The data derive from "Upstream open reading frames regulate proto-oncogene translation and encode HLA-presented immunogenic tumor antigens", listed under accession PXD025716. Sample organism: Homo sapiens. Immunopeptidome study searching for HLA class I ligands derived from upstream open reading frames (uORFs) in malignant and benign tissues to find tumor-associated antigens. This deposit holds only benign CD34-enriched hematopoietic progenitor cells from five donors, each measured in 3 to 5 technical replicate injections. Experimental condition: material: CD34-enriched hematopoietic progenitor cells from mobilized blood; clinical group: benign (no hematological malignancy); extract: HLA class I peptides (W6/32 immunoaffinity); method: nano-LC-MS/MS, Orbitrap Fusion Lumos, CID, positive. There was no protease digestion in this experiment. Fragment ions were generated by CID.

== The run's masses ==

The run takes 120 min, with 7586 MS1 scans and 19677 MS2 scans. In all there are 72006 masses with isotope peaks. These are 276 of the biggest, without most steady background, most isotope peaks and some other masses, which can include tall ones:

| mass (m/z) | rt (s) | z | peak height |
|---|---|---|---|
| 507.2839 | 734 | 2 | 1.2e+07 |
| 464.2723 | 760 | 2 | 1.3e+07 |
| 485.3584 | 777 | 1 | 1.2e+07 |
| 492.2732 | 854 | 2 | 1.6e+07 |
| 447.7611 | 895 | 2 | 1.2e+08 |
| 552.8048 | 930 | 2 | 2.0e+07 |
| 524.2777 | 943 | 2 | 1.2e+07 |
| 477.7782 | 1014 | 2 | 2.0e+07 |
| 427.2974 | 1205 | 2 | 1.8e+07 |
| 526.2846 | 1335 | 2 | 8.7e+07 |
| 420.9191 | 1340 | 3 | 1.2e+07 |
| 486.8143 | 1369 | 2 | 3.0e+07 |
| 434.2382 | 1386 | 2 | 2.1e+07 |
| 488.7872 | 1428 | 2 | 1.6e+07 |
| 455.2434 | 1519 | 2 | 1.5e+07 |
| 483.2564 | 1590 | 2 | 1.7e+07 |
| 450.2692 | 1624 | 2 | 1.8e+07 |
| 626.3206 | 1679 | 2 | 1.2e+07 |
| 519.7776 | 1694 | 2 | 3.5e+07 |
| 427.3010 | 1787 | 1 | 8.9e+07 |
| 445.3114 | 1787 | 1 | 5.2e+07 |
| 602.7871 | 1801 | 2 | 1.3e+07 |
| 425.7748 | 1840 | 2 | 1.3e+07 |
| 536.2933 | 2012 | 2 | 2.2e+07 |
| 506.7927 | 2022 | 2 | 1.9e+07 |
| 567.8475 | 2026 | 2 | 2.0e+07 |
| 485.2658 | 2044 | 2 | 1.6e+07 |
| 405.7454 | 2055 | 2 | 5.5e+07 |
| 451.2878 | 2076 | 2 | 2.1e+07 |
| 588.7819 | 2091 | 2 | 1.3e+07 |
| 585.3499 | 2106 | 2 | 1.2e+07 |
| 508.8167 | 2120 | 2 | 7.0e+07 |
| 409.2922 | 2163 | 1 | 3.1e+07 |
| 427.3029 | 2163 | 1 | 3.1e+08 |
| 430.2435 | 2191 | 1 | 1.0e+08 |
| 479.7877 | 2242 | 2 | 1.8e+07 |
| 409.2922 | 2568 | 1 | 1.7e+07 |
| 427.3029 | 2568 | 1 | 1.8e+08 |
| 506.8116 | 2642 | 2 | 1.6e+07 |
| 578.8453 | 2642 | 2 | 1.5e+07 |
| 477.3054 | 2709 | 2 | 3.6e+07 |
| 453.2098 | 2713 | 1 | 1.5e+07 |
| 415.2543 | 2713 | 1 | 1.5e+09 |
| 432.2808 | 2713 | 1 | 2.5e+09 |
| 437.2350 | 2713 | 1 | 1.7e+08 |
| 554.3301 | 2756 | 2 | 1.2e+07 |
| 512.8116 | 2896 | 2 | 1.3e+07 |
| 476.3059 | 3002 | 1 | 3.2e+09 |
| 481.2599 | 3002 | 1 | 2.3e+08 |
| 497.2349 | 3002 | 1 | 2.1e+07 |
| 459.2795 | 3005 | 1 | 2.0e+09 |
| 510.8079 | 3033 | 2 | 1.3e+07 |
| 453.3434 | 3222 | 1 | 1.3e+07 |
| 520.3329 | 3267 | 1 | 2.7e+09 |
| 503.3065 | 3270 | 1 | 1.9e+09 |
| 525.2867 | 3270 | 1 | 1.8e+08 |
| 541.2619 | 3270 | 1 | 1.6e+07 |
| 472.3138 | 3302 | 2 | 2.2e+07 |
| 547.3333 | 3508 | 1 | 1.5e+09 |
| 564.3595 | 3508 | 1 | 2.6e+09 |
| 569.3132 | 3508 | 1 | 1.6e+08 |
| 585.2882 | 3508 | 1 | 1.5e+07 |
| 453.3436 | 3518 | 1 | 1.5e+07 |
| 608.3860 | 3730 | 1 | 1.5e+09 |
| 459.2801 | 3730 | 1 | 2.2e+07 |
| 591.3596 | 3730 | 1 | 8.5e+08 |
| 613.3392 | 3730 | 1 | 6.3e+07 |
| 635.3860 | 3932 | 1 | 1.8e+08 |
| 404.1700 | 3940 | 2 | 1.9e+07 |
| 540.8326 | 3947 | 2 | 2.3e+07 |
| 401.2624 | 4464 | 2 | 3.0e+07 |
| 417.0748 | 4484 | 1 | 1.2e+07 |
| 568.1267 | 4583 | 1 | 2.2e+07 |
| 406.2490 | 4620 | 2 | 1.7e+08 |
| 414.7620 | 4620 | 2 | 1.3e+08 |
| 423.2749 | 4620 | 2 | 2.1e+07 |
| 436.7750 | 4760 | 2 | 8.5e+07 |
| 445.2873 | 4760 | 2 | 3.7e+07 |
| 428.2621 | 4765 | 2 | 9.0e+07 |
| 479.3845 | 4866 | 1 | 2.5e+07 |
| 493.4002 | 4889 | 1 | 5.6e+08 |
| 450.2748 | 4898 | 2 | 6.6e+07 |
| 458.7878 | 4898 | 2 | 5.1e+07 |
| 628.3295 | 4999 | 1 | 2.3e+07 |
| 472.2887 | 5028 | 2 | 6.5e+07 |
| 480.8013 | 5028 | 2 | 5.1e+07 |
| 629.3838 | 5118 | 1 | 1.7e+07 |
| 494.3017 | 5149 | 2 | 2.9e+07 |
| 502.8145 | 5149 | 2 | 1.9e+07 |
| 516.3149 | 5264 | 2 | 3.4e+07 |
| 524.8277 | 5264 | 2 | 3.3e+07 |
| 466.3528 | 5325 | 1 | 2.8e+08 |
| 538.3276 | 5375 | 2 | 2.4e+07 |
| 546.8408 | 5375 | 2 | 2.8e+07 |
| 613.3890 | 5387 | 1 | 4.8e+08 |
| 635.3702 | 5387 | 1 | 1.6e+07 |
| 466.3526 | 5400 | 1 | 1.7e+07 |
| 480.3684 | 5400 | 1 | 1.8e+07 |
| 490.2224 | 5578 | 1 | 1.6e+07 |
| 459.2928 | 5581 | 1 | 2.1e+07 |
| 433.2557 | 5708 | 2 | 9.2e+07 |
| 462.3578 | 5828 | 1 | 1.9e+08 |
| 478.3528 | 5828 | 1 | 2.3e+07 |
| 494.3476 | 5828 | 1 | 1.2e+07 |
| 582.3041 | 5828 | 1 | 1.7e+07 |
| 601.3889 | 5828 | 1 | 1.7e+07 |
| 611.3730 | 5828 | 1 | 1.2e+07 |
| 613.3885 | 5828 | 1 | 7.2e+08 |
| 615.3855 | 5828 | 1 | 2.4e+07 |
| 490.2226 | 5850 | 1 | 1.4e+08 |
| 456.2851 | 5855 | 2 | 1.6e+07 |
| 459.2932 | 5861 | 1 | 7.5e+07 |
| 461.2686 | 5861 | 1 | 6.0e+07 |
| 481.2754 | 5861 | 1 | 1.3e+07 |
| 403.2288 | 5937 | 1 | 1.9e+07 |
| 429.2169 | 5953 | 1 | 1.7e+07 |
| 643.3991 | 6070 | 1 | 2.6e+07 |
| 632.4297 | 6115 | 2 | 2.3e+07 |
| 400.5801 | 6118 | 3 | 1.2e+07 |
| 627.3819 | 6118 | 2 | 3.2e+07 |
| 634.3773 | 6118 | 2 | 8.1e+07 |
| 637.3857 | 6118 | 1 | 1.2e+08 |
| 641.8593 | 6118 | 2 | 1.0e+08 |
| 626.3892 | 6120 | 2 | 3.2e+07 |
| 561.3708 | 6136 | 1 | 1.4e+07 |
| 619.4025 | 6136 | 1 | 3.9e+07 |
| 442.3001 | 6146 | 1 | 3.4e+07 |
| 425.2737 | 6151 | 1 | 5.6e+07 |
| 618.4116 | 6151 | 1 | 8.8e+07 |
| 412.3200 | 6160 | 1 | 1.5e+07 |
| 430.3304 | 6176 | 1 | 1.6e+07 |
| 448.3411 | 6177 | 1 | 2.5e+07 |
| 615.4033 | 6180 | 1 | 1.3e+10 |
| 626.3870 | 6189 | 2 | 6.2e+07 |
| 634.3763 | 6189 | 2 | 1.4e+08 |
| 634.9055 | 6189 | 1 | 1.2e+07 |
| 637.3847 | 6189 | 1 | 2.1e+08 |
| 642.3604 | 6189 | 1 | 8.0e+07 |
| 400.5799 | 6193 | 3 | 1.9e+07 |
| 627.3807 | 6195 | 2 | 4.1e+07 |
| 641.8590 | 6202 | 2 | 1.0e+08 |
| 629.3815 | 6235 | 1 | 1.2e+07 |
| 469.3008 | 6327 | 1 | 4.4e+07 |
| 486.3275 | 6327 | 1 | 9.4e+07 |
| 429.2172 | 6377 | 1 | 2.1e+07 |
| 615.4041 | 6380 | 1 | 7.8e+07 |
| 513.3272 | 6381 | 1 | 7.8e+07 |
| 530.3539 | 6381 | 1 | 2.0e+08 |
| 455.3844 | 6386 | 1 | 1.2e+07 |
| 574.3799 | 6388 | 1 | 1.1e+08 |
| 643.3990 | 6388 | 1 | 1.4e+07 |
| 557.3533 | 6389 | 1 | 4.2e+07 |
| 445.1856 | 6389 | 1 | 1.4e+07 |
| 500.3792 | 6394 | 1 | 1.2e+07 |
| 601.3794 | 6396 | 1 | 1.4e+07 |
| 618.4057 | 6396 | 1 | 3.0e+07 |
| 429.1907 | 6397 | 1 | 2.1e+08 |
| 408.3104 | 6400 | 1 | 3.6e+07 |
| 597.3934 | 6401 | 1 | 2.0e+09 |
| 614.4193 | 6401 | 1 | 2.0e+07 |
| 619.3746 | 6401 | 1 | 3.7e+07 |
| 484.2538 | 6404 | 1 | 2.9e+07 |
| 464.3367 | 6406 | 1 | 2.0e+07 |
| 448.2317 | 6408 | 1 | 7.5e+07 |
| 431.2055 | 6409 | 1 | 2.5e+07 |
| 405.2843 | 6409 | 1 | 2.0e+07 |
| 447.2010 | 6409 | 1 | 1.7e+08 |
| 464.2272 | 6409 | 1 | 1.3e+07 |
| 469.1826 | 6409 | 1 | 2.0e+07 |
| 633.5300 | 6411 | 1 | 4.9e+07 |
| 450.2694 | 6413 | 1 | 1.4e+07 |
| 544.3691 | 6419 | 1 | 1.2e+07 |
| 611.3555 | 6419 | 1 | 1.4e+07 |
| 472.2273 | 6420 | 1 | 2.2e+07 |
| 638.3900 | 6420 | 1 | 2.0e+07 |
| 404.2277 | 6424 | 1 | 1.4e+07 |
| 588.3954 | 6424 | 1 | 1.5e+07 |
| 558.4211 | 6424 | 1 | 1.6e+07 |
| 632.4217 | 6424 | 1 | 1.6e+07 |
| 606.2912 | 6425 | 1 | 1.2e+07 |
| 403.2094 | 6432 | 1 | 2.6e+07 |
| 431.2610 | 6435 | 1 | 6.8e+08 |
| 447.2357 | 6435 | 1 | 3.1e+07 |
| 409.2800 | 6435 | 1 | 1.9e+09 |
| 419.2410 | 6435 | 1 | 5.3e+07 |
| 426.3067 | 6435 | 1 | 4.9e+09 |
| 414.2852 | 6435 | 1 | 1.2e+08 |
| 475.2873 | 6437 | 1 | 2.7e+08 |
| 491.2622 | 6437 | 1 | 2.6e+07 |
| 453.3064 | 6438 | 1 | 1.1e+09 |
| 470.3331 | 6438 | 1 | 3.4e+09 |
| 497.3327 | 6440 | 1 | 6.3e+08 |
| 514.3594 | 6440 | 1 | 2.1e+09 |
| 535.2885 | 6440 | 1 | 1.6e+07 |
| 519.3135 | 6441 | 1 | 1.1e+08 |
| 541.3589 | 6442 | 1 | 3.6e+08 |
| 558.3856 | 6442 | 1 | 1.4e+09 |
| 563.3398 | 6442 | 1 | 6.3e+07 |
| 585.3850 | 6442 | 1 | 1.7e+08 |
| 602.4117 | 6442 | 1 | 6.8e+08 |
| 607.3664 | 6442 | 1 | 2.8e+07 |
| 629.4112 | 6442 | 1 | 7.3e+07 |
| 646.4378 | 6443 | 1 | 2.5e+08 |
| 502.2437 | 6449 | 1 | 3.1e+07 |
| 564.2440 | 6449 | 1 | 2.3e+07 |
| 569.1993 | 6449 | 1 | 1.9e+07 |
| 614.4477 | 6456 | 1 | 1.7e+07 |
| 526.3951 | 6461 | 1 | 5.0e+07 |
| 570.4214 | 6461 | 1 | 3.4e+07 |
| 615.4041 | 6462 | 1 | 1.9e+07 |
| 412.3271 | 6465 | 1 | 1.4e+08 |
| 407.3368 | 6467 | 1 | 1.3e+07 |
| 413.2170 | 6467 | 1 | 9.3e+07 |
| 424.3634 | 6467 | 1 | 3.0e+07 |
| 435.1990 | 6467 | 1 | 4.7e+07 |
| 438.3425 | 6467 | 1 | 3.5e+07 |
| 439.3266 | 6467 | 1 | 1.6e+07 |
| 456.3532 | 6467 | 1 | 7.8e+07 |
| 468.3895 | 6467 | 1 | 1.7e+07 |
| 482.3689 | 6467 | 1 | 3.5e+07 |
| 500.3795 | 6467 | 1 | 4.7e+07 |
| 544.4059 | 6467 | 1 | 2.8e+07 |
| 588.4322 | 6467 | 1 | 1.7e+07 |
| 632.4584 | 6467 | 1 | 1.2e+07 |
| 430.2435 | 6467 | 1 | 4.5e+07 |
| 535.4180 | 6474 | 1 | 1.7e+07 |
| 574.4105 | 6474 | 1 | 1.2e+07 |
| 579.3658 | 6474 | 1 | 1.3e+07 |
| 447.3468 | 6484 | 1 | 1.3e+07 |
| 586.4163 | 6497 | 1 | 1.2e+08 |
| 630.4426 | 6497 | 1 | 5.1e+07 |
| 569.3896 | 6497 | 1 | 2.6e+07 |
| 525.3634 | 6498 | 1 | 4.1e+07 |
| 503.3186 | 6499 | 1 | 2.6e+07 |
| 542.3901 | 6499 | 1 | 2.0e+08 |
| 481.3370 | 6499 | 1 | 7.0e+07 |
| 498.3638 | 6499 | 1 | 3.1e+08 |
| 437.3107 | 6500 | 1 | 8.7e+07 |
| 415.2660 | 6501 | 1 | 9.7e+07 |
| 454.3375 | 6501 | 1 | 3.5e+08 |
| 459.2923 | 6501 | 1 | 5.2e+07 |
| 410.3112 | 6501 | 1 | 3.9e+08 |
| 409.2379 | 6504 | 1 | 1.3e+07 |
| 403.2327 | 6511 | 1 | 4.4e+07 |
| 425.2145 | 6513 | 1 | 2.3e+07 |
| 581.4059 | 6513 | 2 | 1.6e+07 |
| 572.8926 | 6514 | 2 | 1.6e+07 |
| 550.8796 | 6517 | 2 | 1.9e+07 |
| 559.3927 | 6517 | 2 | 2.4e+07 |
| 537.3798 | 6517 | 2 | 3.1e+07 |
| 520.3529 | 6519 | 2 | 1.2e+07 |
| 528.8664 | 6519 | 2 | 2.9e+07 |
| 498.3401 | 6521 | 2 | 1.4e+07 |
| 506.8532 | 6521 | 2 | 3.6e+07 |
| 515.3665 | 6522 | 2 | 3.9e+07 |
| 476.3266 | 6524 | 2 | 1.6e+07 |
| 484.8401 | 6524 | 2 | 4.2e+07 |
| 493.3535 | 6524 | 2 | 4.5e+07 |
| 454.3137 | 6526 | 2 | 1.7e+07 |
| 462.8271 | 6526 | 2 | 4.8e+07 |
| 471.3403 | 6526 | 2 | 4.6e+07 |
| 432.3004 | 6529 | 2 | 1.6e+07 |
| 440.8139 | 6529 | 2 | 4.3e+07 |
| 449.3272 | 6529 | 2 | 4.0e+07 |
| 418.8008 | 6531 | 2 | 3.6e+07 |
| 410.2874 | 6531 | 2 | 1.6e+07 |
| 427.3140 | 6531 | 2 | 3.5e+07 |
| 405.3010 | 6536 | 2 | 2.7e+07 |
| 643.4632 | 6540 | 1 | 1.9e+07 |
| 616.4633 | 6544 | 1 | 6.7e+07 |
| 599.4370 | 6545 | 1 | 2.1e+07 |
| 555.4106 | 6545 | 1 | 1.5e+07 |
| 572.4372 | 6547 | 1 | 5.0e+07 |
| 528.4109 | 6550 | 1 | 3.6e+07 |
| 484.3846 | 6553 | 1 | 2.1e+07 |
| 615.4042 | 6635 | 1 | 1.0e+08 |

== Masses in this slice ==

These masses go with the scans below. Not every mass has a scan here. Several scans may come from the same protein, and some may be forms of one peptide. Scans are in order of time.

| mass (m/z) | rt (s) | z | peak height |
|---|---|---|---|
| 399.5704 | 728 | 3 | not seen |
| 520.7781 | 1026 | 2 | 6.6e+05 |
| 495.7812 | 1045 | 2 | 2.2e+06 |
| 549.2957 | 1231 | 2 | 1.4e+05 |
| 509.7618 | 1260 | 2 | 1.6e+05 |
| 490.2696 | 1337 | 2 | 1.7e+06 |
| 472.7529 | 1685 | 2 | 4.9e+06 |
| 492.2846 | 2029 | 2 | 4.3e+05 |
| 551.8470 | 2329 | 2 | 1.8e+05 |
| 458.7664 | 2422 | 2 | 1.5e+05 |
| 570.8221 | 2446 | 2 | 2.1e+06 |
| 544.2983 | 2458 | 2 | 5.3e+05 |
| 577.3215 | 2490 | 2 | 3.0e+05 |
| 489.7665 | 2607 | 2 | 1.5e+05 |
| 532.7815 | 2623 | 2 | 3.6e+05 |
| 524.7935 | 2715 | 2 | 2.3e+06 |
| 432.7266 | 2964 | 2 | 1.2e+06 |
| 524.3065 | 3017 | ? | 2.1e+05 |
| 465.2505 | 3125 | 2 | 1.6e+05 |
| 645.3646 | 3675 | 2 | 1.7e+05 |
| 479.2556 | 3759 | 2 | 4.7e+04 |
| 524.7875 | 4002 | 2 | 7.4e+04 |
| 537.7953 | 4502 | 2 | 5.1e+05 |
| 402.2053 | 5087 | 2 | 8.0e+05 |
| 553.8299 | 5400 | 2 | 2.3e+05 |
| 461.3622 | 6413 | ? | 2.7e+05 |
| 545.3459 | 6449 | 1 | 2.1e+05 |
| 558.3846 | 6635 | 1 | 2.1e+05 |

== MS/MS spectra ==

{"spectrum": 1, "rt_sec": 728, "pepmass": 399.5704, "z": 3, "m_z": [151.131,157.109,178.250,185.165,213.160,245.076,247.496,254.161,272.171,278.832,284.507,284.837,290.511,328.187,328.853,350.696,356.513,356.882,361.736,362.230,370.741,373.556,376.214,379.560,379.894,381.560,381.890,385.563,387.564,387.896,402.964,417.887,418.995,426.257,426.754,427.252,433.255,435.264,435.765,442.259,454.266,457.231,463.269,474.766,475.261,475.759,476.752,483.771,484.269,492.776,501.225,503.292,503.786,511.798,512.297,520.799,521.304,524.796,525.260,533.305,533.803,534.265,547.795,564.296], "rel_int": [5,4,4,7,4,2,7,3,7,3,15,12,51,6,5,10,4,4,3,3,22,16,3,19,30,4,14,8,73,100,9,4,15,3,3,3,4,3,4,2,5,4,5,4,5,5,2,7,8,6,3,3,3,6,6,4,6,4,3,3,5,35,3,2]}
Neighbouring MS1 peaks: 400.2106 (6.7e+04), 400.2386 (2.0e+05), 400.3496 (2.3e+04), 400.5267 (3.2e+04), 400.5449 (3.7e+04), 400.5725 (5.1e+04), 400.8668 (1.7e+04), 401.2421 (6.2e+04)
Labelled peaks: 157.109 y1-H2O+, 185.165 a2+, 213.160 b2+, 254.161 y2-H2O+, 272.171 y2+, 290.511 y6+++, 328.187 b3+, 328.853 y7+++, 362.230 y5-NH3++, 370.741 y5++, 376.214 b6-H2O++, 426.257 y6-H2O++, 426.754 y6-NH3++, 435.264 y6++, 454.266 b7-H2O++, 457.231 b4+, 463.269 b7++, 483.771 y7-H2O++, 484.269 y7-H2O++ iso1, 492.776 y7++, 511.798 b8++, 512.297 b8++ iso1, 533.305 y8-H2O++
Best hit: IVDERRRPR (confident)

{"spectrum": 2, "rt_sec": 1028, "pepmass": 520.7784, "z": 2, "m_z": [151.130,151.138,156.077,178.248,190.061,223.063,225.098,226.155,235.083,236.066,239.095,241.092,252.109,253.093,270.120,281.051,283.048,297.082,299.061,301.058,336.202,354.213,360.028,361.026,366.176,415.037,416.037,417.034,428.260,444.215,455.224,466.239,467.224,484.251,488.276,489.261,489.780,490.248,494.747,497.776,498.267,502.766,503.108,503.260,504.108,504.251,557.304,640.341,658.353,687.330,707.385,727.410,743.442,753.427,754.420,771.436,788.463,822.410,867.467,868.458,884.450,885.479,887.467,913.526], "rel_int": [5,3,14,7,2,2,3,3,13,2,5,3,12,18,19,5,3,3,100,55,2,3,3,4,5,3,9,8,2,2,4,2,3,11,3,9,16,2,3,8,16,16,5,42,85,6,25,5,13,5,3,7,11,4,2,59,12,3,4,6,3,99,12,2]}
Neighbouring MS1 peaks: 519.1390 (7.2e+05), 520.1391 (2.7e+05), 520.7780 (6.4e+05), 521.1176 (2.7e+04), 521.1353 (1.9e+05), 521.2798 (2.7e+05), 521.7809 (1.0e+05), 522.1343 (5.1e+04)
Labelled peaks: 156.077 y1+, 252.109 y2-H2O+, 253.093 y2-NH3+, 270.120 y2+, 366.176 y3-NH3+, 428.260 b4+, 466.239 y4-H2O+, 467.224 y4-NH3+, 484.251 y4+, 557.304 b5+, 640.341 b6-H2O+, 658.353 b6+, 743.442 a7+, 753.427 b7-H2O+, 771.436 b7+, 867.467 b8-H2O+, 868.458 b8-NH3+, 884.450 y8+, 885.479 b8+
Best hit: RLSAETINH (confident)

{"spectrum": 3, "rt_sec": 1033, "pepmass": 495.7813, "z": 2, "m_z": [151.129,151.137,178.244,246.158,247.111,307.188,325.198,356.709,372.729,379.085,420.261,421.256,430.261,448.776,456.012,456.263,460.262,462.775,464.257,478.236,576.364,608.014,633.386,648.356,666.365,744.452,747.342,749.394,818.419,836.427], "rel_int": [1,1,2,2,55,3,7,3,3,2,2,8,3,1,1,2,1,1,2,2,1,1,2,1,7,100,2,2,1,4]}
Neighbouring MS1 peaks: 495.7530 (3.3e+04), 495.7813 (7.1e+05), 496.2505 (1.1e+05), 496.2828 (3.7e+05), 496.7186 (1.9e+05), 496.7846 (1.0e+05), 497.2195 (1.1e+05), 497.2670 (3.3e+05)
Labelled peaks: 247.111 y2+, 307.188 b3-H2O+, 325.198 b3+, 372.729 b7++, 420.261 int. PPPK, 421.256 b8++, 460.262 y8++, 666.365 y6+, 744.452 b7+
Best hit: APRPPPKPM (confident)

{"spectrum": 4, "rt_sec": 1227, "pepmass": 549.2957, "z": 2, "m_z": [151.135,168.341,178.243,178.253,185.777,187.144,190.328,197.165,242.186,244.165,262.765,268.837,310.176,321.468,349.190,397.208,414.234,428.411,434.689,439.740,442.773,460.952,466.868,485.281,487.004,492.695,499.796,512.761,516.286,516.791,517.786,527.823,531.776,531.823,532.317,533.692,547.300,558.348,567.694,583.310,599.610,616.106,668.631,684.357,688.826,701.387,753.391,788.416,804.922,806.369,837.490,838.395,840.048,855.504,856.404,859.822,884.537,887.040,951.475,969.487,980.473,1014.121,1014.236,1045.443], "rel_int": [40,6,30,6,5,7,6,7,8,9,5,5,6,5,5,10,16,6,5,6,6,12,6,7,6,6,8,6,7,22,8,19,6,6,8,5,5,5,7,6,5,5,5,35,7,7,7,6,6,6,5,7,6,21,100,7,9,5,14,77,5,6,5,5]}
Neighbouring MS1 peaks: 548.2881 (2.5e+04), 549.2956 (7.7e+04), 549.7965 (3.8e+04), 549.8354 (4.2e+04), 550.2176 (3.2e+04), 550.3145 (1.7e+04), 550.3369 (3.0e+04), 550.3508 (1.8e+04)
Labelled peaks: 242.186 b2+, 310.176 y2+, 397.208 y3+, 414.234 b4+, 583.310 y5+, 684.357 y6+, 701.387 b7+, 788.416 b8+, 838.395 y8-H2O+, 856.404 y8+, 951.475 b9+, 969.487 y9+
Best hit: KIGDTSVSYK (confident)

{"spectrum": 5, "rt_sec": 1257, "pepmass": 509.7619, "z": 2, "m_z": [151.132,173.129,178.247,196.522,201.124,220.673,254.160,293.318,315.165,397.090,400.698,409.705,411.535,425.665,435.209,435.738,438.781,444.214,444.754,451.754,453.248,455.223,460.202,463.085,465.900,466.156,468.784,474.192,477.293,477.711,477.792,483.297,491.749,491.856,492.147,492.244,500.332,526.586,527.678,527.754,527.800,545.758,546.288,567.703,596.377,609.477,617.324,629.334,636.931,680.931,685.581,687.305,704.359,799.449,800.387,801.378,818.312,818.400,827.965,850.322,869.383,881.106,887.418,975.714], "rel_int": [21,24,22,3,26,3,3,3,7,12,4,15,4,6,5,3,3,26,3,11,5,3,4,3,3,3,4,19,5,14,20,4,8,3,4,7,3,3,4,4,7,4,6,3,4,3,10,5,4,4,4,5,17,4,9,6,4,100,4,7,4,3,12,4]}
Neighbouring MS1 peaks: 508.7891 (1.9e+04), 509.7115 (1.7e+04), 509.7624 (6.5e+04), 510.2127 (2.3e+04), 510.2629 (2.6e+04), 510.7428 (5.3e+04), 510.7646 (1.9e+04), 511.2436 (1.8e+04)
Labelled peaks: 173.129 a2+, 201.124 b2+, 315.165 b3+, 400.698 y7-H2O++, 409.705 y7++, 435.209 b8-H2O++, 444.214 b8++, 455.223 b5-H2O+, 546.288 y4+, 617.324 y5+, 629.334 b6+, 704.359 y6+, 800.387 y7-H2O+, 801.378 y7-NH3+, 818.400 y7+, 887.418 b8+
Best hit: TVNSAREEL (confident)

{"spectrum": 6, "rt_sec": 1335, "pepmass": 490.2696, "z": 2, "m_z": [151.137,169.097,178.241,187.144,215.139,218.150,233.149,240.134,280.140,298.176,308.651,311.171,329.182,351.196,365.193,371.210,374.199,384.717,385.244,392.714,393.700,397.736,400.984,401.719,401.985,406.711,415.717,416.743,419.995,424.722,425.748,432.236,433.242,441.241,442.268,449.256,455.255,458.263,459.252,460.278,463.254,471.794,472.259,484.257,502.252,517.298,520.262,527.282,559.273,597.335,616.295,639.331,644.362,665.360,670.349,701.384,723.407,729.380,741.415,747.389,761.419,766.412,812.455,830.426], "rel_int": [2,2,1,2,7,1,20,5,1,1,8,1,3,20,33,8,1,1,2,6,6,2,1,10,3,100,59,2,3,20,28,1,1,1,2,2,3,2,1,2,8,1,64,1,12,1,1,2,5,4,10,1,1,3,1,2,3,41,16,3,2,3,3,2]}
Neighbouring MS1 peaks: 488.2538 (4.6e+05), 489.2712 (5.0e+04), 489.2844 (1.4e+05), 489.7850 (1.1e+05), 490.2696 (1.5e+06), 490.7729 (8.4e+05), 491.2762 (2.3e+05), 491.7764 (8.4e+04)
Labelled peaks: 215.139 y2-H2O+, 233.149 y2+, 280.140 b5-H2O++, 308.651 b6-H2O++, 329.182 int. GGLT, 365.193 b3-H2O+, 374.199 b7++, 385.244 y4-H2O+, 415.717 b8-H2O++, 416.743 y8-H2O++, 424.722 b8++, 425.748 y8++, 442.268 y5-H2O+, 460.278 y5+, 502.252 b4-H2O+, 520.262 b4+, 559.273 b5-H2O+, 597.335 y6+, 616.295 b6-H2O+, 729.380 b7-H2O+, 747.389 b7+, 830.426 b8-H2O+
Best hit: EPRHGGLTL (confident)
Probably co-isolated: APAPAEKTPV/2 at m/z 490.77, with 169.097 b2+, 240.134 b3+, 644.362 y6+, 665.360 b7+, 741.415 y7+, 766.412 b8+, 812.455 y8+

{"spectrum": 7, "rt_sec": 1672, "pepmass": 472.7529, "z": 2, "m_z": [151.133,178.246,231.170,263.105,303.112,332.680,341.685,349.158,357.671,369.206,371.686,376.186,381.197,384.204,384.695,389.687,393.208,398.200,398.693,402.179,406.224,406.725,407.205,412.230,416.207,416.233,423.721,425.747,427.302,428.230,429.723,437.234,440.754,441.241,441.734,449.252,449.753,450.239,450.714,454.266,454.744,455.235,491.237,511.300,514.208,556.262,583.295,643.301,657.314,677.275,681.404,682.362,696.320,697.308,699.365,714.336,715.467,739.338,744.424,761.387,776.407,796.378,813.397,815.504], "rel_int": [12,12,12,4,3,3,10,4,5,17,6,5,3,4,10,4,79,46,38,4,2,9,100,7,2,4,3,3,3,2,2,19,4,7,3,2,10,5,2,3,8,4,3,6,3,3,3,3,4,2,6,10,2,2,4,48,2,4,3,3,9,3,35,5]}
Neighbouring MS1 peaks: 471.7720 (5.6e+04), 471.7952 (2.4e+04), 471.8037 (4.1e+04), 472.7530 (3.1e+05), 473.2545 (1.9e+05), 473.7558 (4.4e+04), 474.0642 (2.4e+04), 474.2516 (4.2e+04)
Labelled peaks: 231.170 y2+, 303.112 int. NGM, 349.158 b7-NH3++, 357.671 b7++, 398.200 b8-H2O++, 398.693 b8-NH3++, 402.179 int. NGMV, 407.205 b8++, 412.230 b4+, 428.230 y8-H2O++, 437.234 y8++, 455.235 int. PSRN, 583.295 b6+, 643.301 int. PSRNGM, 696.320 b7-H2O+, 697.308 b7-NH3+, 714.336 b7+, 776.407 y7+, 796.378 b8-NH3+, 813.397 b8+
Best hit: APSRNGMVL (confident)

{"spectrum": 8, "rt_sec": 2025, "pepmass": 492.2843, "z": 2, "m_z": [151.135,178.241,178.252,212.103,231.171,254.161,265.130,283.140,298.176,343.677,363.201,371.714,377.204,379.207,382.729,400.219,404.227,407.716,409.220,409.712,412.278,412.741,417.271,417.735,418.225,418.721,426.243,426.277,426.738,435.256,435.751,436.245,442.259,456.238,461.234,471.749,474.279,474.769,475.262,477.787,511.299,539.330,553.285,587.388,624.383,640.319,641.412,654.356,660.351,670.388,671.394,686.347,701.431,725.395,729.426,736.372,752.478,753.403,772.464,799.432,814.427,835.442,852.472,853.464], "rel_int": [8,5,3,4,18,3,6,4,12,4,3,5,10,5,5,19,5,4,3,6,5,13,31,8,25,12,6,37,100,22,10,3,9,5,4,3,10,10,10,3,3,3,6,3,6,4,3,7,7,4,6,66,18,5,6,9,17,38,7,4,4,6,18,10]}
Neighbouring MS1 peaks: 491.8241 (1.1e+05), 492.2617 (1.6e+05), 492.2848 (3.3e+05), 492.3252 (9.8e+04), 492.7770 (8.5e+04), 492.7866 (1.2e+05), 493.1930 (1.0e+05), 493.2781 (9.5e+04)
Labelled peaks: 212.103 b2+, 231.171 y2+, 265.130 b3-H2O+, 283.140 b3+, 377.204 b7++, 417.735 b8-H2O++, 418.225 b8-NH3++, 426.738 b8++, 553.285 b5+, 587.388 y5+, 640.319 b6+, 701.431 y6+, 736.372 b7-NH3+, 753.403 b7+, 772.464 y7+, 835.442 b8-NH3+, 852.472 b8+
Best hit: NPANRSLVL (confident)

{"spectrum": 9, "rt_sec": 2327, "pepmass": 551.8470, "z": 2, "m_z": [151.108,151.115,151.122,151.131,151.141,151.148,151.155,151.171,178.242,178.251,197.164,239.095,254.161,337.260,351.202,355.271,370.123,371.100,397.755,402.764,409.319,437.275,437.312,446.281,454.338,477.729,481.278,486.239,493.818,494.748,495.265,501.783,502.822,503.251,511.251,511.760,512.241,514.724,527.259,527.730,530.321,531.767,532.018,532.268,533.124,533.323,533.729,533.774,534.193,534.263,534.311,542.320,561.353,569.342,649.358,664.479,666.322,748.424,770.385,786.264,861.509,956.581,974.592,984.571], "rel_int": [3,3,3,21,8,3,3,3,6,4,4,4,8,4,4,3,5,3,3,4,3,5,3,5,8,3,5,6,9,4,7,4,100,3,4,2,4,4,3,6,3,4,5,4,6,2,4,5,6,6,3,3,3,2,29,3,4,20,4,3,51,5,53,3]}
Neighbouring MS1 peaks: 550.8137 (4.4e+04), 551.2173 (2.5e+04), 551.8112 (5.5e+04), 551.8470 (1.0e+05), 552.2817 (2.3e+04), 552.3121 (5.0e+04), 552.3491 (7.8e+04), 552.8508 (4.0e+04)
Labelled peaks: 337.260 b3-H2O+, 355.271 b3+, 437.312 b4-NH3+, 454.338 b4+, 503.251 int. PIYE, 649.358 y5+, 664.479 b6+, 748.424 y6+, 861.509 y7+, 956.581 b8+, 974.592 y8+
Best hit: KLIVPIYEK (confident)

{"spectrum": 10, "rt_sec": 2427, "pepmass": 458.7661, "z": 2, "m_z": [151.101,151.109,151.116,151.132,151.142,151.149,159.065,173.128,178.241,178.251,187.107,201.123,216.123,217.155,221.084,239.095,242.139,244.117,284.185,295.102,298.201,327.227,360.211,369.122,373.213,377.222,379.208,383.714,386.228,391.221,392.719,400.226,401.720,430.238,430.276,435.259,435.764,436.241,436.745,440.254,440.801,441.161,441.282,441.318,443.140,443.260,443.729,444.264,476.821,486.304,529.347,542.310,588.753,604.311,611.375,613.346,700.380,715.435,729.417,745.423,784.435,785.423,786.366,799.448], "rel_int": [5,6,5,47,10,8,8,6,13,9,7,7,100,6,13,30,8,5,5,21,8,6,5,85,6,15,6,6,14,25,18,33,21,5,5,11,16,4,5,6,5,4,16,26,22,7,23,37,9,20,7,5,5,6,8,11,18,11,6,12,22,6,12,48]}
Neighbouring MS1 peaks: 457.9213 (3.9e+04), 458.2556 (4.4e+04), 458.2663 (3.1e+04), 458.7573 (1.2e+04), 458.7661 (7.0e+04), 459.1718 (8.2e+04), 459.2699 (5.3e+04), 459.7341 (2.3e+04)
Labelled peaks: 217.155 y2+, 391.221 b8-H2O++, 400.226 b8++, 611.375 y6+, 613.346 b6+, 700.380 b7+, 799.448 b8+
Best hit: APHPPLSVV (probable)

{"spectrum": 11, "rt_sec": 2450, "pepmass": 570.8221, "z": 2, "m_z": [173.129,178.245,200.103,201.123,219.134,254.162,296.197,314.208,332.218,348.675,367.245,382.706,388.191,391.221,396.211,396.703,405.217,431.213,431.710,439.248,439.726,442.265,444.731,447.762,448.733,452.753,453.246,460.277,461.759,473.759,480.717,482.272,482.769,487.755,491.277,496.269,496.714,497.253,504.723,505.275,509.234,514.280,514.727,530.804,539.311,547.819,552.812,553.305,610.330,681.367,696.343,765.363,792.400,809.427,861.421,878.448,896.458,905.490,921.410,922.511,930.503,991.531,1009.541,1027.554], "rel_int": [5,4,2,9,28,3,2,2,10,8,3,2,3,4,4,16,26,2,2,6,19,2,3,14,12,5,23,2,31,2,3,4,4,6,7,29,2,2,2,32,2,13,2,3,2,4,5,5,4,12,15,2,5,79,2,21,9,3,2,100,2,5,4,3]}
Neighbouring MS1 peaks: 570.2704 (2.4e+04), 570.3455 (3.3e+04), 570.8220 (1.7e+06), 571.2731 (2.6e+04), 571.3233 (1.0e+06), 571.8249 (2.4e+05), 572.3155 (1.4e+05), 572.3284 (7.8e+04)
Labelled peaks: 200.103 int. AQ, 201.123 y2-H2O+, 219.134 y2+, 254.162 int. PR, 314.208 y3-H2O+, 332.218 y3+, 367.245 b3+, 396.211 b7-H2O++, 396.703 b7-NH3++, 405.217 b7++, 442.265 y4-H2O+, 452.753 b8-H2O++, 453.246 b8-NH3++, 460.277 y4+, 461.759 b8++, 496.269 b9-H2O++, 505.275 b9++, 514.280 y9++, 610.330 b5+, 681.367 b6+, 696.343 int. PRENAQ, 792.400 b7-NH3+, 809.427 b7+, 905.490 b8-NH3+, 922.511 b8+, 930.503 y8+, 991.531 b9-H2O+, 1009.541 b9+, 1027.554 y9+
Best hit: IPRENAQISL (confident)

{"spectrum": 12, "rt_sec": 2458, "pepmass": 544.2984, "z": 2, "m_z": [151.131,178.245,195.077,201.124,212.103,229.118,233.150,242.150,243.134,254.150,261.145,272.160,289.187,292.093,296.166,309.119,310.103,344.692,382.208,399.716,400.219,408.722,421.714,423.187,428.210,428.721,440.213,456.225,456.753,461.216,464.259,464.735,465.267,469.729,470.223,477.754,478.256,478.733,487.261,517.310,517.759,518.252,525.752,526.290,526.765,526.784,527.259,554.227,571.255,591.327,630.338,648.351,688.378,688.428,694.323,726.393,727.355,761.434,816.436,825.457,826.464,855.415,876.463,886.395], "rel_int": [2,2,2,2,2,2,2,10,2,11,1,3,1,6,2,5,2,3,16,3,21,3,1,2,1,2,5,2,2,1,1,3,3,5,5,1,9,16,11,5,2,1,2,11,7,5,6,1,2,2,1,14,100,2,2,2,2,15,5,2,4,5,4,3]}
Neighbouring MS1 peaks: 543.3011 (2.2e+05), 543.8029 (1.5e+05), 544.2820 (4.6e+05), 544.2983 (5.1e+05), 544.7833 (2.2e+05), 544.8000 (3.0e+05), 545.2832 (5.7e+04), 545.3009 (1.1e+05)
Labelled peaks: 242.150 int. LQ, 254.150 b3-H2O+, 272.160 b3+, 296.166 y5++, 344.692 y6++, 382.208 b4-H2O+, 399.716 y7-H2O++, 400.219 b4+, 408.722 y7++, 456.753 y8-NH3++, 465.267 y8++, 591.327 y5+, 688.378 y6+, 816.436 y7+
Best hit: GTLQPPFTAR (probable)
Probably co-isolated: NPDIMRQTL/2 at m/z 544.28, with 212.103 b2+, 233.150 y2+, 440.213 b4+, 517.310 y4+, 571.255 b5+, 648.351 y5+, 727.355 b6+, 761.434 y6+, 855.415 b7+, 876.463 y7+

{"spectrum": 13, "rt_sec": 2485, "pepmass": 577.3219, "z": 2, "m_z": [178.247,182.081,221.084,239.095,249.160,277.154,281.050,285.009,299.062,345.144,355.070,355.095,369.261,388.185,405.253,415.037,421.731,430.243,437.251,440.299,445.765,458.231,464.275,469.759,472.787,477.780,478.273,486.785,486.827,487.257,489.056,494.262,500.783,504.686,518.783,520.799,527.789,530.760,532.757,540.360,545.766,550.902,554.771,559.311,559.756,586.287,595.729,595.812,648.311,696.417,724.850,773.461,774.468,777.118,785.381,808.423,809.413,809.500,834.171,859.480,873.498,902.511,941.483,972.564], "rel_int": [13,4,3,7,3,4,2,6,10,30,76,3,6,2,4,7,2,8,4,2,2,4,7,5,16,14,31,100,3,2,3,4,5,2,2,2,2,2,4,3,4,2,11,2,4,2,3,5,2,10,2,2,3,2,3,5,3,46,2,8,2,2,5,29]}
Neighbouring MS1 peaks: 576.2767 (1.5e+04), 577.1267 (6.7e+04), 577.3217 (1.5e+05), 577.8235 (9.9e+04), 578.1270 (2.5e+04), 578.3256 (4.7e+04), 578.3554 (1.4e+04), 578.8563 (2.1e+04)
Labelled peaks: 182.081 y1+, 249.160 int. LY-CO, 277.154 int. LY, 345.144 y2+, 369.261 b3+, 405.253 b7++, 440.299 b4+, 458.231 y3+, 477.780 b8-H2O++, 478.273 b8-NH3++, 486.785 b8++, 527.789 y8++, 586.287 y4+, 696.417 b6+, 785.381 y6+, 809.500 b7+, 941.483 y7+, 972.564 b8+
Best hit: VLRAQQLYY (confident)

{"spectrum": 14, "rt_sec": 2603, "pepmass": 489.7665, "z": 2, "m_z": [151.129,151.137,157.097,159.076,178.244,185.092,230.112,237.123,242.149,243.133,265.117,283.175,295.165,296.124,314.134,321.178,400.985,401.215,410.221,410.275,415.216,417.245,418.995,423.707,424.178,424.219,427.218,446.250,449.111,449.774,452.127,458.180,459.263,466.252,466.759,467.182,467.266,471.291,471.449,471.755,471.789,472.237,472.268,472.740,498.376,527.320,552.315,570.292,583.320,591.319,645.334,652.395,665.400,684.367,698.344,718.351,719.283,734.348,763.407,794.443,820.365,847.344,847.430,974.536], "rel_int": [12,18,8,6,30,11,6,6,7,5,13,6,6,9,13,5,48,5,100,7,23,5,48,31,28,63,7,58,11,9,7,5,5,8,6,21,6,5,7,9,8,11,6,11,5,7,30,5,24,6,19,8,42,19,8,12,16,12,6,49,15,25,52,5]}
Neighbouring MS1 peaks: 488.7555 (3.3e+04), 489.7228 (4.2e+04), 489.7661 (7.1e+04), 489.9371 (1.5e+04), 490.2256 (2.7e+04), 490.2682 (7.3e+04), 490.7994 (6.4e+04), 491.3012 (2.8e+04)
Labelled peaks: 157.097 a2+, 185.092 b2+, 295.165 y2+, 296.124 b3-H2O+, 314.134 b3+, 415.216 b7-H2O++, 424.219 b7++, 427.218 b4+, 446.250 y7++, 552.315 y4+, 583.320 b5+, 665.400 y5+, 684.367 b6+, 794.443 y6+, 847.430 b7+
Best hit: SPELRTYL (confident)

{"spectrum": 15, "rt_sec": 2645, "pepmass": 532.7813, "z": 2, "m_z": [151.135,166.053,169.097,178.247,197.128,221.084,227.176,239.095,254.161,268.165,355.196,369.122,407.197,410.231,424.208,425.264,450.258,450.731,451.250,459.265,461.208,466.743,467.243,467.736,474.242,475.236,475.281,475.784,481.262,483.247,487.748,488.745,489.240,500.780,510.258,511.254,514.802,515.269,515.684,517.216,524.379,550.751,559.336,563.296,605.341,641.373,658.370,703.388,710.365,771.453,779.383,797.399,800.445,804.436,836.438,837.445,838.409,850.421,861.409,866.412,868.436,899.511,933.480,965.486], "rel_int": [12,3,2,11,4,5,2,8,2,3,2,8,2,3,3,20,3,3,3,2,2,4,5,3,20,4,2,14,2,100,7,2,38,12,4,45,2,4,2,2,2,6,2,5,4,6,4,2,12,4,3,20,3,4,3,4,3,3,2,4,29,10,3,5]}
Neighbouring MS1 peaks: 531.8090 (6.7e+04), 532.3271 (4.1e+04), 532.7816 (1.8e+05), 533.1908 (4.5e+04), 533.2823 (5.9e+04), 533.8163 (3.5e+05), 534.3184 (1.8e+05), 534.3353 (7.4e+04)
Labelled peaks: 166.053 y1+, 169.097 int. PA, 197.128 b2+, 268.165 b3+, 355.196 b4+, 407.197 y3+, 450.258 b8++, 451.250 y8-CH4SO++, 474.242 y8-H2O++, 483.247 y8++, 500.780 precursor-CH4SO++, 563.296 y4+, 658.370 b6+, 710.365 y5+, 771.453 b7+, 779.383 y6-H2O+, 797.399 y6+, 804.436 y7-CH4SO+, 850.421 y7-H2O+, 868.436 y7+, 899.511 b8+, 965.486 y8+
Best hit: VPASFRLQM(ox) (confident)

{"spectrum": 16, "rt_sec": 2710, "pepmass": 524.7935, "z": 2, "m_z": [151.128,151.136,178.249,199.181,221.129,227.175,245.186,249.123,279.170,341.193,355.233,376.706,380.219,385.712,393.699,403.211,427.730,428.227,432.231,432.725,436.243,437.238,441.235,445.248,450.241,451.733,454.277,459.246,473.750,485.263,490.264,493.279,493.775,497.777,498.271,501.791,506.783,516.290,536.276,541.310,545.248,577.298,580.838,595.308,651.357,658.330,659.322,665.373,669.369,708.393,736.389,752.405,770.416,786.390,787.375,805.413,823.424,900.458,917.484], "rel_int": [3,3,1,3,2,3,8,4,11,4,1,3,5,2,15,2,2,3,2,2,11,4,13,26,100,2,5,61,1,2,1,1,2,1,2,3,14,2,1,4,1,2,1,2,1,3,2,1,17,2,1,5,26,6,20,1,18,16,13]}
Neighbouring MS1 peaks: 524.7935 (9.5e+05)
Labelled peaks: 221.129 int. TF-CO, 249.123 int. TF, 279.170 y2+, 341.193 b3+, 376.706 b7-H2O++, 380.219 y3+, 385.712 b7++, 450.241 b8-H2O++, 454.277 b4+, 459.246 b8++, 490.264 y4-H2O+, 541.310 b5+, 577.298 y5-H2O+, 595.308 y5+, 651.357 b6-H2O+, 669.369 b6+, 708.393 y6+, 752.405 b7-H2O+, 770.416 b7+, 900.458 b8-NH3+, 917.484 b8+
Best hit: SPRLSQTFL (confident)

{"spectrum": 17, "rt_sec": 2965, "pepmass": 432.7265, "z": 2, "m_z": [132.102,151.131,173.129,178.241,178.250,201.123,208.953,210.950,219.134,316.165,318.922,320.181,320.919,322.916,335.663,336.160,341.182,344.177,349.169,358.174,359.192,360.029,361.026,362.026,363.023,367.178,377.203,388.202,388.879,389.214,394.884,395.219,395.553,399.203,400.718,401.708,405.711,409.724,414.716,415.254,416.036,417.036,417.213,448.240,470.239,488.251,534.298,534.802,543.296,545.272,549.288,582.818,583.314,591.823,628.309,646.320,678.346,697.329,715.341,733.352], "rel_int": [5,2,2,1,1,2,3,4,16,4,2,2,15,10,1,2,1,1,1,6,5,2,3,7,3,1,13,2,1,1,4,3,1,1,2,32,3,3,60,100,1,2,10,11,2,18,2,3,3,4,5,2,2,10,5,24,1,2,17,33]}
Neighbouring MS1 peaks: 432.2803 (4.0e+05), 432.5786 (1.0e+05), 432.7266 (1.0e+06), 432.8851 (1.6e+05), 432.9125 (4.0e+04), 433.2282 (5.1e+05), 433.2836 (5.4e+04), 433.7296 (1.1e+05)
Labelled peaks: 132.102 y1+, 201.123 y2-H2O+, 219.134 y2+, 316.165 b3+, 320.181 y3+, 359.192 y4-H2O+, 377.203 y4+, 399.203 b4-H2O+, 417.213 b4+, 448.240 y5+, 470.239 b5-H2O+, 488.251 b5+, 545.272 b6+, 549.288 y6+, 628.309 b7-H2O+, 646.320 b7+, 678.346 y7-H2O+, 715.341 b8-H2O+, 733.352 b8+
Best hit: APFTAGTSL (confident)

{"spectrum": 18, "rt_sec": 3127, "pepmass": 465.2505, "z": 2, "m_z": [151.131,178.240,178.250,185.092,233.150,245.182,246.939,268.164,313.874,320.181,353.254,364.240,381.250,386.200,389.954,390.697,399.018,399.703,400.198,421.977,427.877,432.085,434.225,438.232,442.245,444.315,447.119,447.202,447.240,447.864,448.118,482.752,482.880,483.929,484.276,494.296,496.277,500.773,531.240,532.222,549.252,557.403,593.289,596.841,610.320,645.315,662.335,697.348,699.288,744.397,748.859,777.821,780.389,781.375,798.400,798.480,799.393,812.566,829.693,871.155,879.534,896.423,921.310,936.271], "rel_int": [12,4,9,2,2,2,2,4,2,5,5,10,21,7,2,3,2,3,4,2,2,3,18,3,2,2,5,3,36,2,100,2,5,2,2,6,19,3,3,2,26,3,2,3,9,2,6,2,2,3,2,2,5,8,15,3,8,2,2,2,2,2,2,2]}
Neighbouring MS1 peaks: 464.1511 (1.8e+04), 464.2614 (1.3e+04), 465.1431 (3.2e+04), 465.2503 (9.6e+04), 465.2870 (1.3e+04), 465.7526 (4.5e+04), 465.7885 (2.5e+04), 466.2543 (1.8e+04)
Labelled peaks: 233.150 y2+, 268.164 b3+, 320.181 y3+, 353.254 a4+, 381.250 b4+, 434.225 y4+, 496.277 b5+, 531.240 y5-H2O+, 532.222 y5-NH3+, 549.252 y5+, 593.289 b6-NH3+, 610.320 b6+, 645.315 y6-NH3+, 662.335 y6+, 697.348 b7+, 780.389 b8-H2O+, 781.375 b8-NH3+, 798.400 b8+
Best hit: GPILDNSTL (confident)

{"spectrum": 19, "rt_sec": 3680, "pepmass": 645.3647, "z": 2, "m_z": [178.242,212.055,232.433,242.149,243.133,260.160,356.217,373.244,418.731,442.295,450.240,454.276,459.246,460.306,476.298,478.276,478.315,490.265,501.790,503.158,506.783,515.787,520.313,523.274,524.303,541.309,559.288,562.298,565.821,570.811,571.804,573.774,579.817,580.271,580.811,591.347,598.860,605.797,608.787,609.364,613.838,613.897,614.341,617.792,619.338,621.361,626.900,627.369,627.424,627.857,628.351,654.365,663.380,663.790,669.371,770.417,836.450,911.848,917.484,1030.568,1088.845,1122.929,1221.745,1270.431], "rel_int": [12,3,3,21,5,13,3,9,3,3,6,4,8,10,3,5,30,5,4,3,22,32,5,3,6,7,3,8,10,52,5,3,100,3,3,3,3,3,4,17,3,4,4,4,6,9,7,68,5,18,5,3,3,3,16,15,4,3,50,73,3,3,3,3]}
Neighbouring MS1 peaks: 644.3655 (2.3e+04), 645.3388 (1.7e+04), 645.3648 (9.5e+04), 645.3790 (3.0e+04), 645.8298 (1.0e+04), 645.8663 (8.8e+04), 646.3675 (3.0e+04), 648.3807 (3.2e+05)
Compared with scan 16, this peptide measures about 241.14 Da heavier. Shared peaks include scan 16's b4+, b5+, b6+, b7+, b8+ and b8++. Moved by the same mass: scan 16's y2+ to 520.313 (y4+ here), y3+ to 621.361 (y5+ here), y5+ to 836.450 (y7+ here).
Labelled peaks: 242.149 y2-H2O+, 243.133 y2-NH3+, 260.160 y2+, 356.217 y3-NH3+, 373.244 y3+, 450.240 b8-H2O++, 454.276 b4+, 459.246 b8++, 490.265 int. QTFL, 506.783 b9-H2O++, 515.787 b9++, 520.313 y4+, 541.309 b5+, 570.811 b10-H2O++, 579.817 b10++, 621.361 y5+, 669.371 b6+, 770.417 b7+, 836.450 y7+, 917.484 b8+, 1030.568 b9+
Best hit: SPRLSQTFLQL (confident)

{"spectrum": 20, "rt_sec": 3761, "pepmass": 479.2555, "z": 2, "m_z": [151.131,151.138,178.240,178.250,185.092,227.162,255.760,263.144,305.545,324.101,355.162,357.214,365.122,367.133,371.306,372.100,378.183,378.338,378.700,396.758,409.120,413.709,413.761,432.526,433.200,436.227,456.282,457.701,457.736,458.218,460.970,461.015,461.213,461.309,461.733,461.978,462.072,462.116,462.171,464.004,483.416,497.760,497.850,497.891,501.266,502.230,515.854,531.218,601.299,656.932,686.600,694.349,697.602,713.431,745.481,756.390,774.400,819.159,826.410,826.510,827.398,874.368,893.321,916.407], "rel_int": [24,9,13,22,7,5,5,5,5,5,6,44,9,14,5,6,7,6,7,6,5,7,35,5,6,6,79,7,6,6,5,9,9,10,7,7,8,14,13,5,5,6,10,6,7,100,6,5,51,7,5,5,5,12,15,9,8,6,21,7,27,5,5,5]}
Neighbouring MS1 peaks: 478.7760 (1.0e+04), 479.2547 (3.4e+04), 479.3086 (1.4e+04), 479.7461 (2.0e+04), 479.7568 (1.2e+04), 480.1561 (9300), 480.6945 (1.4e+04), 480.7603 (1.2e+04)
Labelled peaks: 355.162 b4+, 357.214 y4+, 456.282 y5+, 502.230 b5+, 601.299 b6+, 826.410 b9+
Best hit: APDAFVGPAL (probable)

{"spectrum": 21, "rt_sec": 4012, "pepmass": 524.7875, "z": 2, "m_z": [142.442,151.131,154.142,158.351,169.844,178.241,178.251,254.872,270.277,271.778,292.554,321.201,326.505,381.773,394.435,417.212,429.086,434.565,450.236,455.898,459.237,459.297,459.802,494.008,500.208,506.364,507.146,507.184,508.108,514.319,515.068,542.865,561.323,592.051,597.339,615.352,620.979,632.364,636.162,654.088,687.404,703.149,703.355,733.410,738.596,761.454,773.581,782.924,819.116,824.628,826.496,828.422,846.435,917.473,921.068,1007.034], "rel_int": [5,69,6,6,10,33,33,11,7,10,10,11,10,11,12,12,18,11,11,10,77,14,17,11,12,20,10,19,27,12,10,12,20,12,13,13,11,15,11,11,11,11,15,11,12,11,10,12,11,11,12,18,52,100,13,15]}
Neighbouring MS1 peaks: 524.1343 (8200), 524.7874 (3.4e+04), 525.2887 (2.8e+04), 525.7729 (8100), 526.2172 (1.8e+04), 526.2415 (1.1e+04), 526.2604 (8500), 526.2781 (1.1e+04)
Relative to scan 17, this peptide measures about 184.12 Da heavier. Recurring here: that scan's b4+. Moved by the same mass: that scan's b8+ to 917.473 (b10+ here), y4+ to 561.323 (y6+ here), y5+ to 632.364 (y7+ here), y6+ to 733.410 (y8+ here).
Labelled peaks: 417.212 b4+, 561.323 y6+, 632.364 y7+, 733.410 y8+, 828.422 b9-H2O+, 846.435 b9+, 917.473 b10+
Best hit: APFTAGTSLAL (confident)

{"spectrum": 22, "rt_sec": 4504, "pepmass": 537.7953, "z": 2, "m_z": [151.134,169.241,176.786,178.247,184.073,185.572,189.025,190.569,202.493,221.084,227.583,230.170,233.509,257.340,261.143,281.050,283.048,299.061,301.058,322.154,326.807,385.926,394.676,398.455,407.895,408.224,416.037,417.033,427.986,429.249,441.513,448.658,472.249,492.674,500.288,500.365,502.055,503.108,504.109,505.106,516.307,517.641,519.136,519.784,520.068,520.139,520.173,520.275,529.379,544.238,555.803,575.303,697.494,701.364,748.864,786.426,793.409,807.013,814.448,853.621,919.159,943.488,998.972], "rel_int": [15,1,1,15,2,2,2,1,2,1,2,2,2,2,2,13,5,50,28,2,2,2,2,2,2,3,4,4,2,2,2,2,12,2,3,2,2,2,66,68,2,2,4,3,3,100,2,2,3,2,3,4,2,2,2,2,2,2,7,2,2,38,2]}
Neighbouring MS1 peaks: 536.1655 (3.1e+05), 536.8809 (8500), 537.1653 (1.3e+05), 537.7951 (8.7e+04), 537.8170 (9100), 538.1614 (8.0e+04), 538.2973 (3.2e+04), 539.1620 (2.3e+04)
Labelled peaks: 261.143 y2+, 429.249 b4+, 500.288 b5+, 575.303 y5+, 701.364 b7+, 793.409 y7+, 814.448 b8+, 943.488 b9+
Best hit: APIFASNLEL (probable)

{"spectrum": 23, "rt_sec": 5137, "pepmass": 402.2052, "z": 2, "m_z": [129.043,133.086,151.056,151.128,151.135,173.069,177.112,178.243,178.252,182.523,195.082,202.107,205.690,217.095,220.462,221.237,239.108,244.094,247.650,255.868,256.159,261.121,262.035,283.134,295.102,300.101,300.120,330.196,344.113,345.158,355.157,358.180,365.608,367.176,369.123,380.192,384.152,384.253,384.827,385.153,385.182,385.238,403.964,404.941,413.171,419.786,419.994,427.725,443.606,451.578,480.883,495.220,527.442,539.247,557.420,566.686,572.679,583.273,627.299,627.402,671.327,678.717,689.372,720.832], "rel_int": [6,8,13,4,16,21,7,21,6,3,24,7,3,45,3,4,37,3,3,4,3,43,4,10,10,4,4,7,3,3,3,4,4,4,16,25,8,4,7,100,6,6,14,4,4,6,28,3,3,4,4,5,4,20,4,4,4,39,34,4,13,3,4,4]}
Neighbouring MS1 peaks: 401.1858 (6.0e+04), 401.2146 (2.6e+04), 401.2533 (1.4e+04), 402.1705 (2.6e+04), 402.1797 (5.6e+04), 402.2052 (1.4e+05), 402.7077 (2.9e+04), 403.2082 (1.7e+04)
Labelled peaks: nothing assigned
Best hit: no reliable match

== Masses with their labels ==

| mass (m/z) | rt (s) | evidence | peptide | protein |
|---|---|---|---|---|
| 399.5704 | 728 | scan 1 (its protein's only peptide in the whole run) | IVDERRRPR | RNF4 (rests on one peptide) |
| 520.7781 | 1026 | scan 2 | RLSAETINH | UBA7 |
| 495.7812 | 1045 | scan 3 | APRPPPKPM | RPS26 (or a close relative) |
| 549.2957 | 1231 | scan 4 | KIGDTSVSYK | LMNB1 |
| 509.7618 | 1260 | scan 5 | TVNSAREEL | LMNB1 |
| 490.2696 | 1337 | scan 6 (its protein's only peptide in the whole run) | EPRHGGLTL | WDR18 (rests on one peptide) |
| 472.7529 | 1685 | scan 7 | APSRNGMVL | RPL13 |
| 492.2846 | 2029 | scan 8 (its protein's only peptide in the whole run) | NPANRSLVL | TOR1AIP2 (rests on one peptide) |
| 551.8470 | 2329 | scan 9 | KLIVPIYEK | DOCK11 |
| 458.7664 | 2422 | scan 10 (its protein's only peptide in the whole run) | APHPPLSVV | IQGAP3 (rests on one peptide) |
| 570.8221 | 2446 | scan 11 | IPRENAQISL | TNFSF13B |
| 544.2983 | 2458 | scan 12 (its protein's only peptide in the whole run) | GTLQPPFTAR | INTS5 (rests on one peptide) |
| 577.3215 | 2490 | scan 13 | VLRAQQLYY | ARHGAP25 |
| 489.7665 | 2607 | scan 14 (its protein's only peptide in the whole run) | SPELRTYL | SPOUT1 (rests on one peptide) |
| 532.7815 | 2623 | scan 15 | VPASFRLQM(ox) | MCMBP |
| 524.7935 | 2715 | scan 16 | SPRLSQTFL | DOCK2 |
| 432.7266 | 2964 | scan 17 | APFTAGTSL | APOL3 |
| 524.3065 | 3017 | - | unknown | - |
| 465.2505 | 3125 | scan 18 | GPILDNSTL | PPP2R1A |
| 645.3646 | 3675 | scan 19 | SPRLSQTFLQL | DOCK2 |
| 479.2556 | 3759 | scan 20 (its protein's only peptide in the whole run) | APDAFVGPAL | KLF1 (rests on one peptide) |
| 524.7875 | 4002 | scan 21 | APFTAGTSLAL | APOL3 |
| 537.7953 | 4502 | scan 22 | APIFASNLEL | UBA7 |
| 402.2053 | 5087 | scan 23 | unknown | - |
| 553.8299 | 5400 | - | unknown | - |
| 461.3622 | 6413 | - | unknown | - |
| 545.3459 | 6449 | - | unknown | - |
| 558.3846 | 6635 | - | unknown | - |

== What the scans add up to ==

- Scans 2 and 22: 2 peptides of Ubiquitin-like modifier-activating enzyme 7 (UBA7, P41226). These scans cover residues 624-632 and 766-775 of its 1012 residues.
- Scans 4 and 5: 2 peptides of Lamin-B1 (LMNB1, P20700). These scans cover residues 285-293 and 474-483 of its 586 residues.
- Scans 16 and 19: 2 peptides of Dedicator of cytokinesis protein 2 (DOCK2, Q92608). These scans cover residues 1780-1790 of its 1830 residues.
- Scans 17 and 21: 2 peptides of Apolipoprotein L3 (APOL3, O95236). These scans cover residues 209-219 of its 402 residues.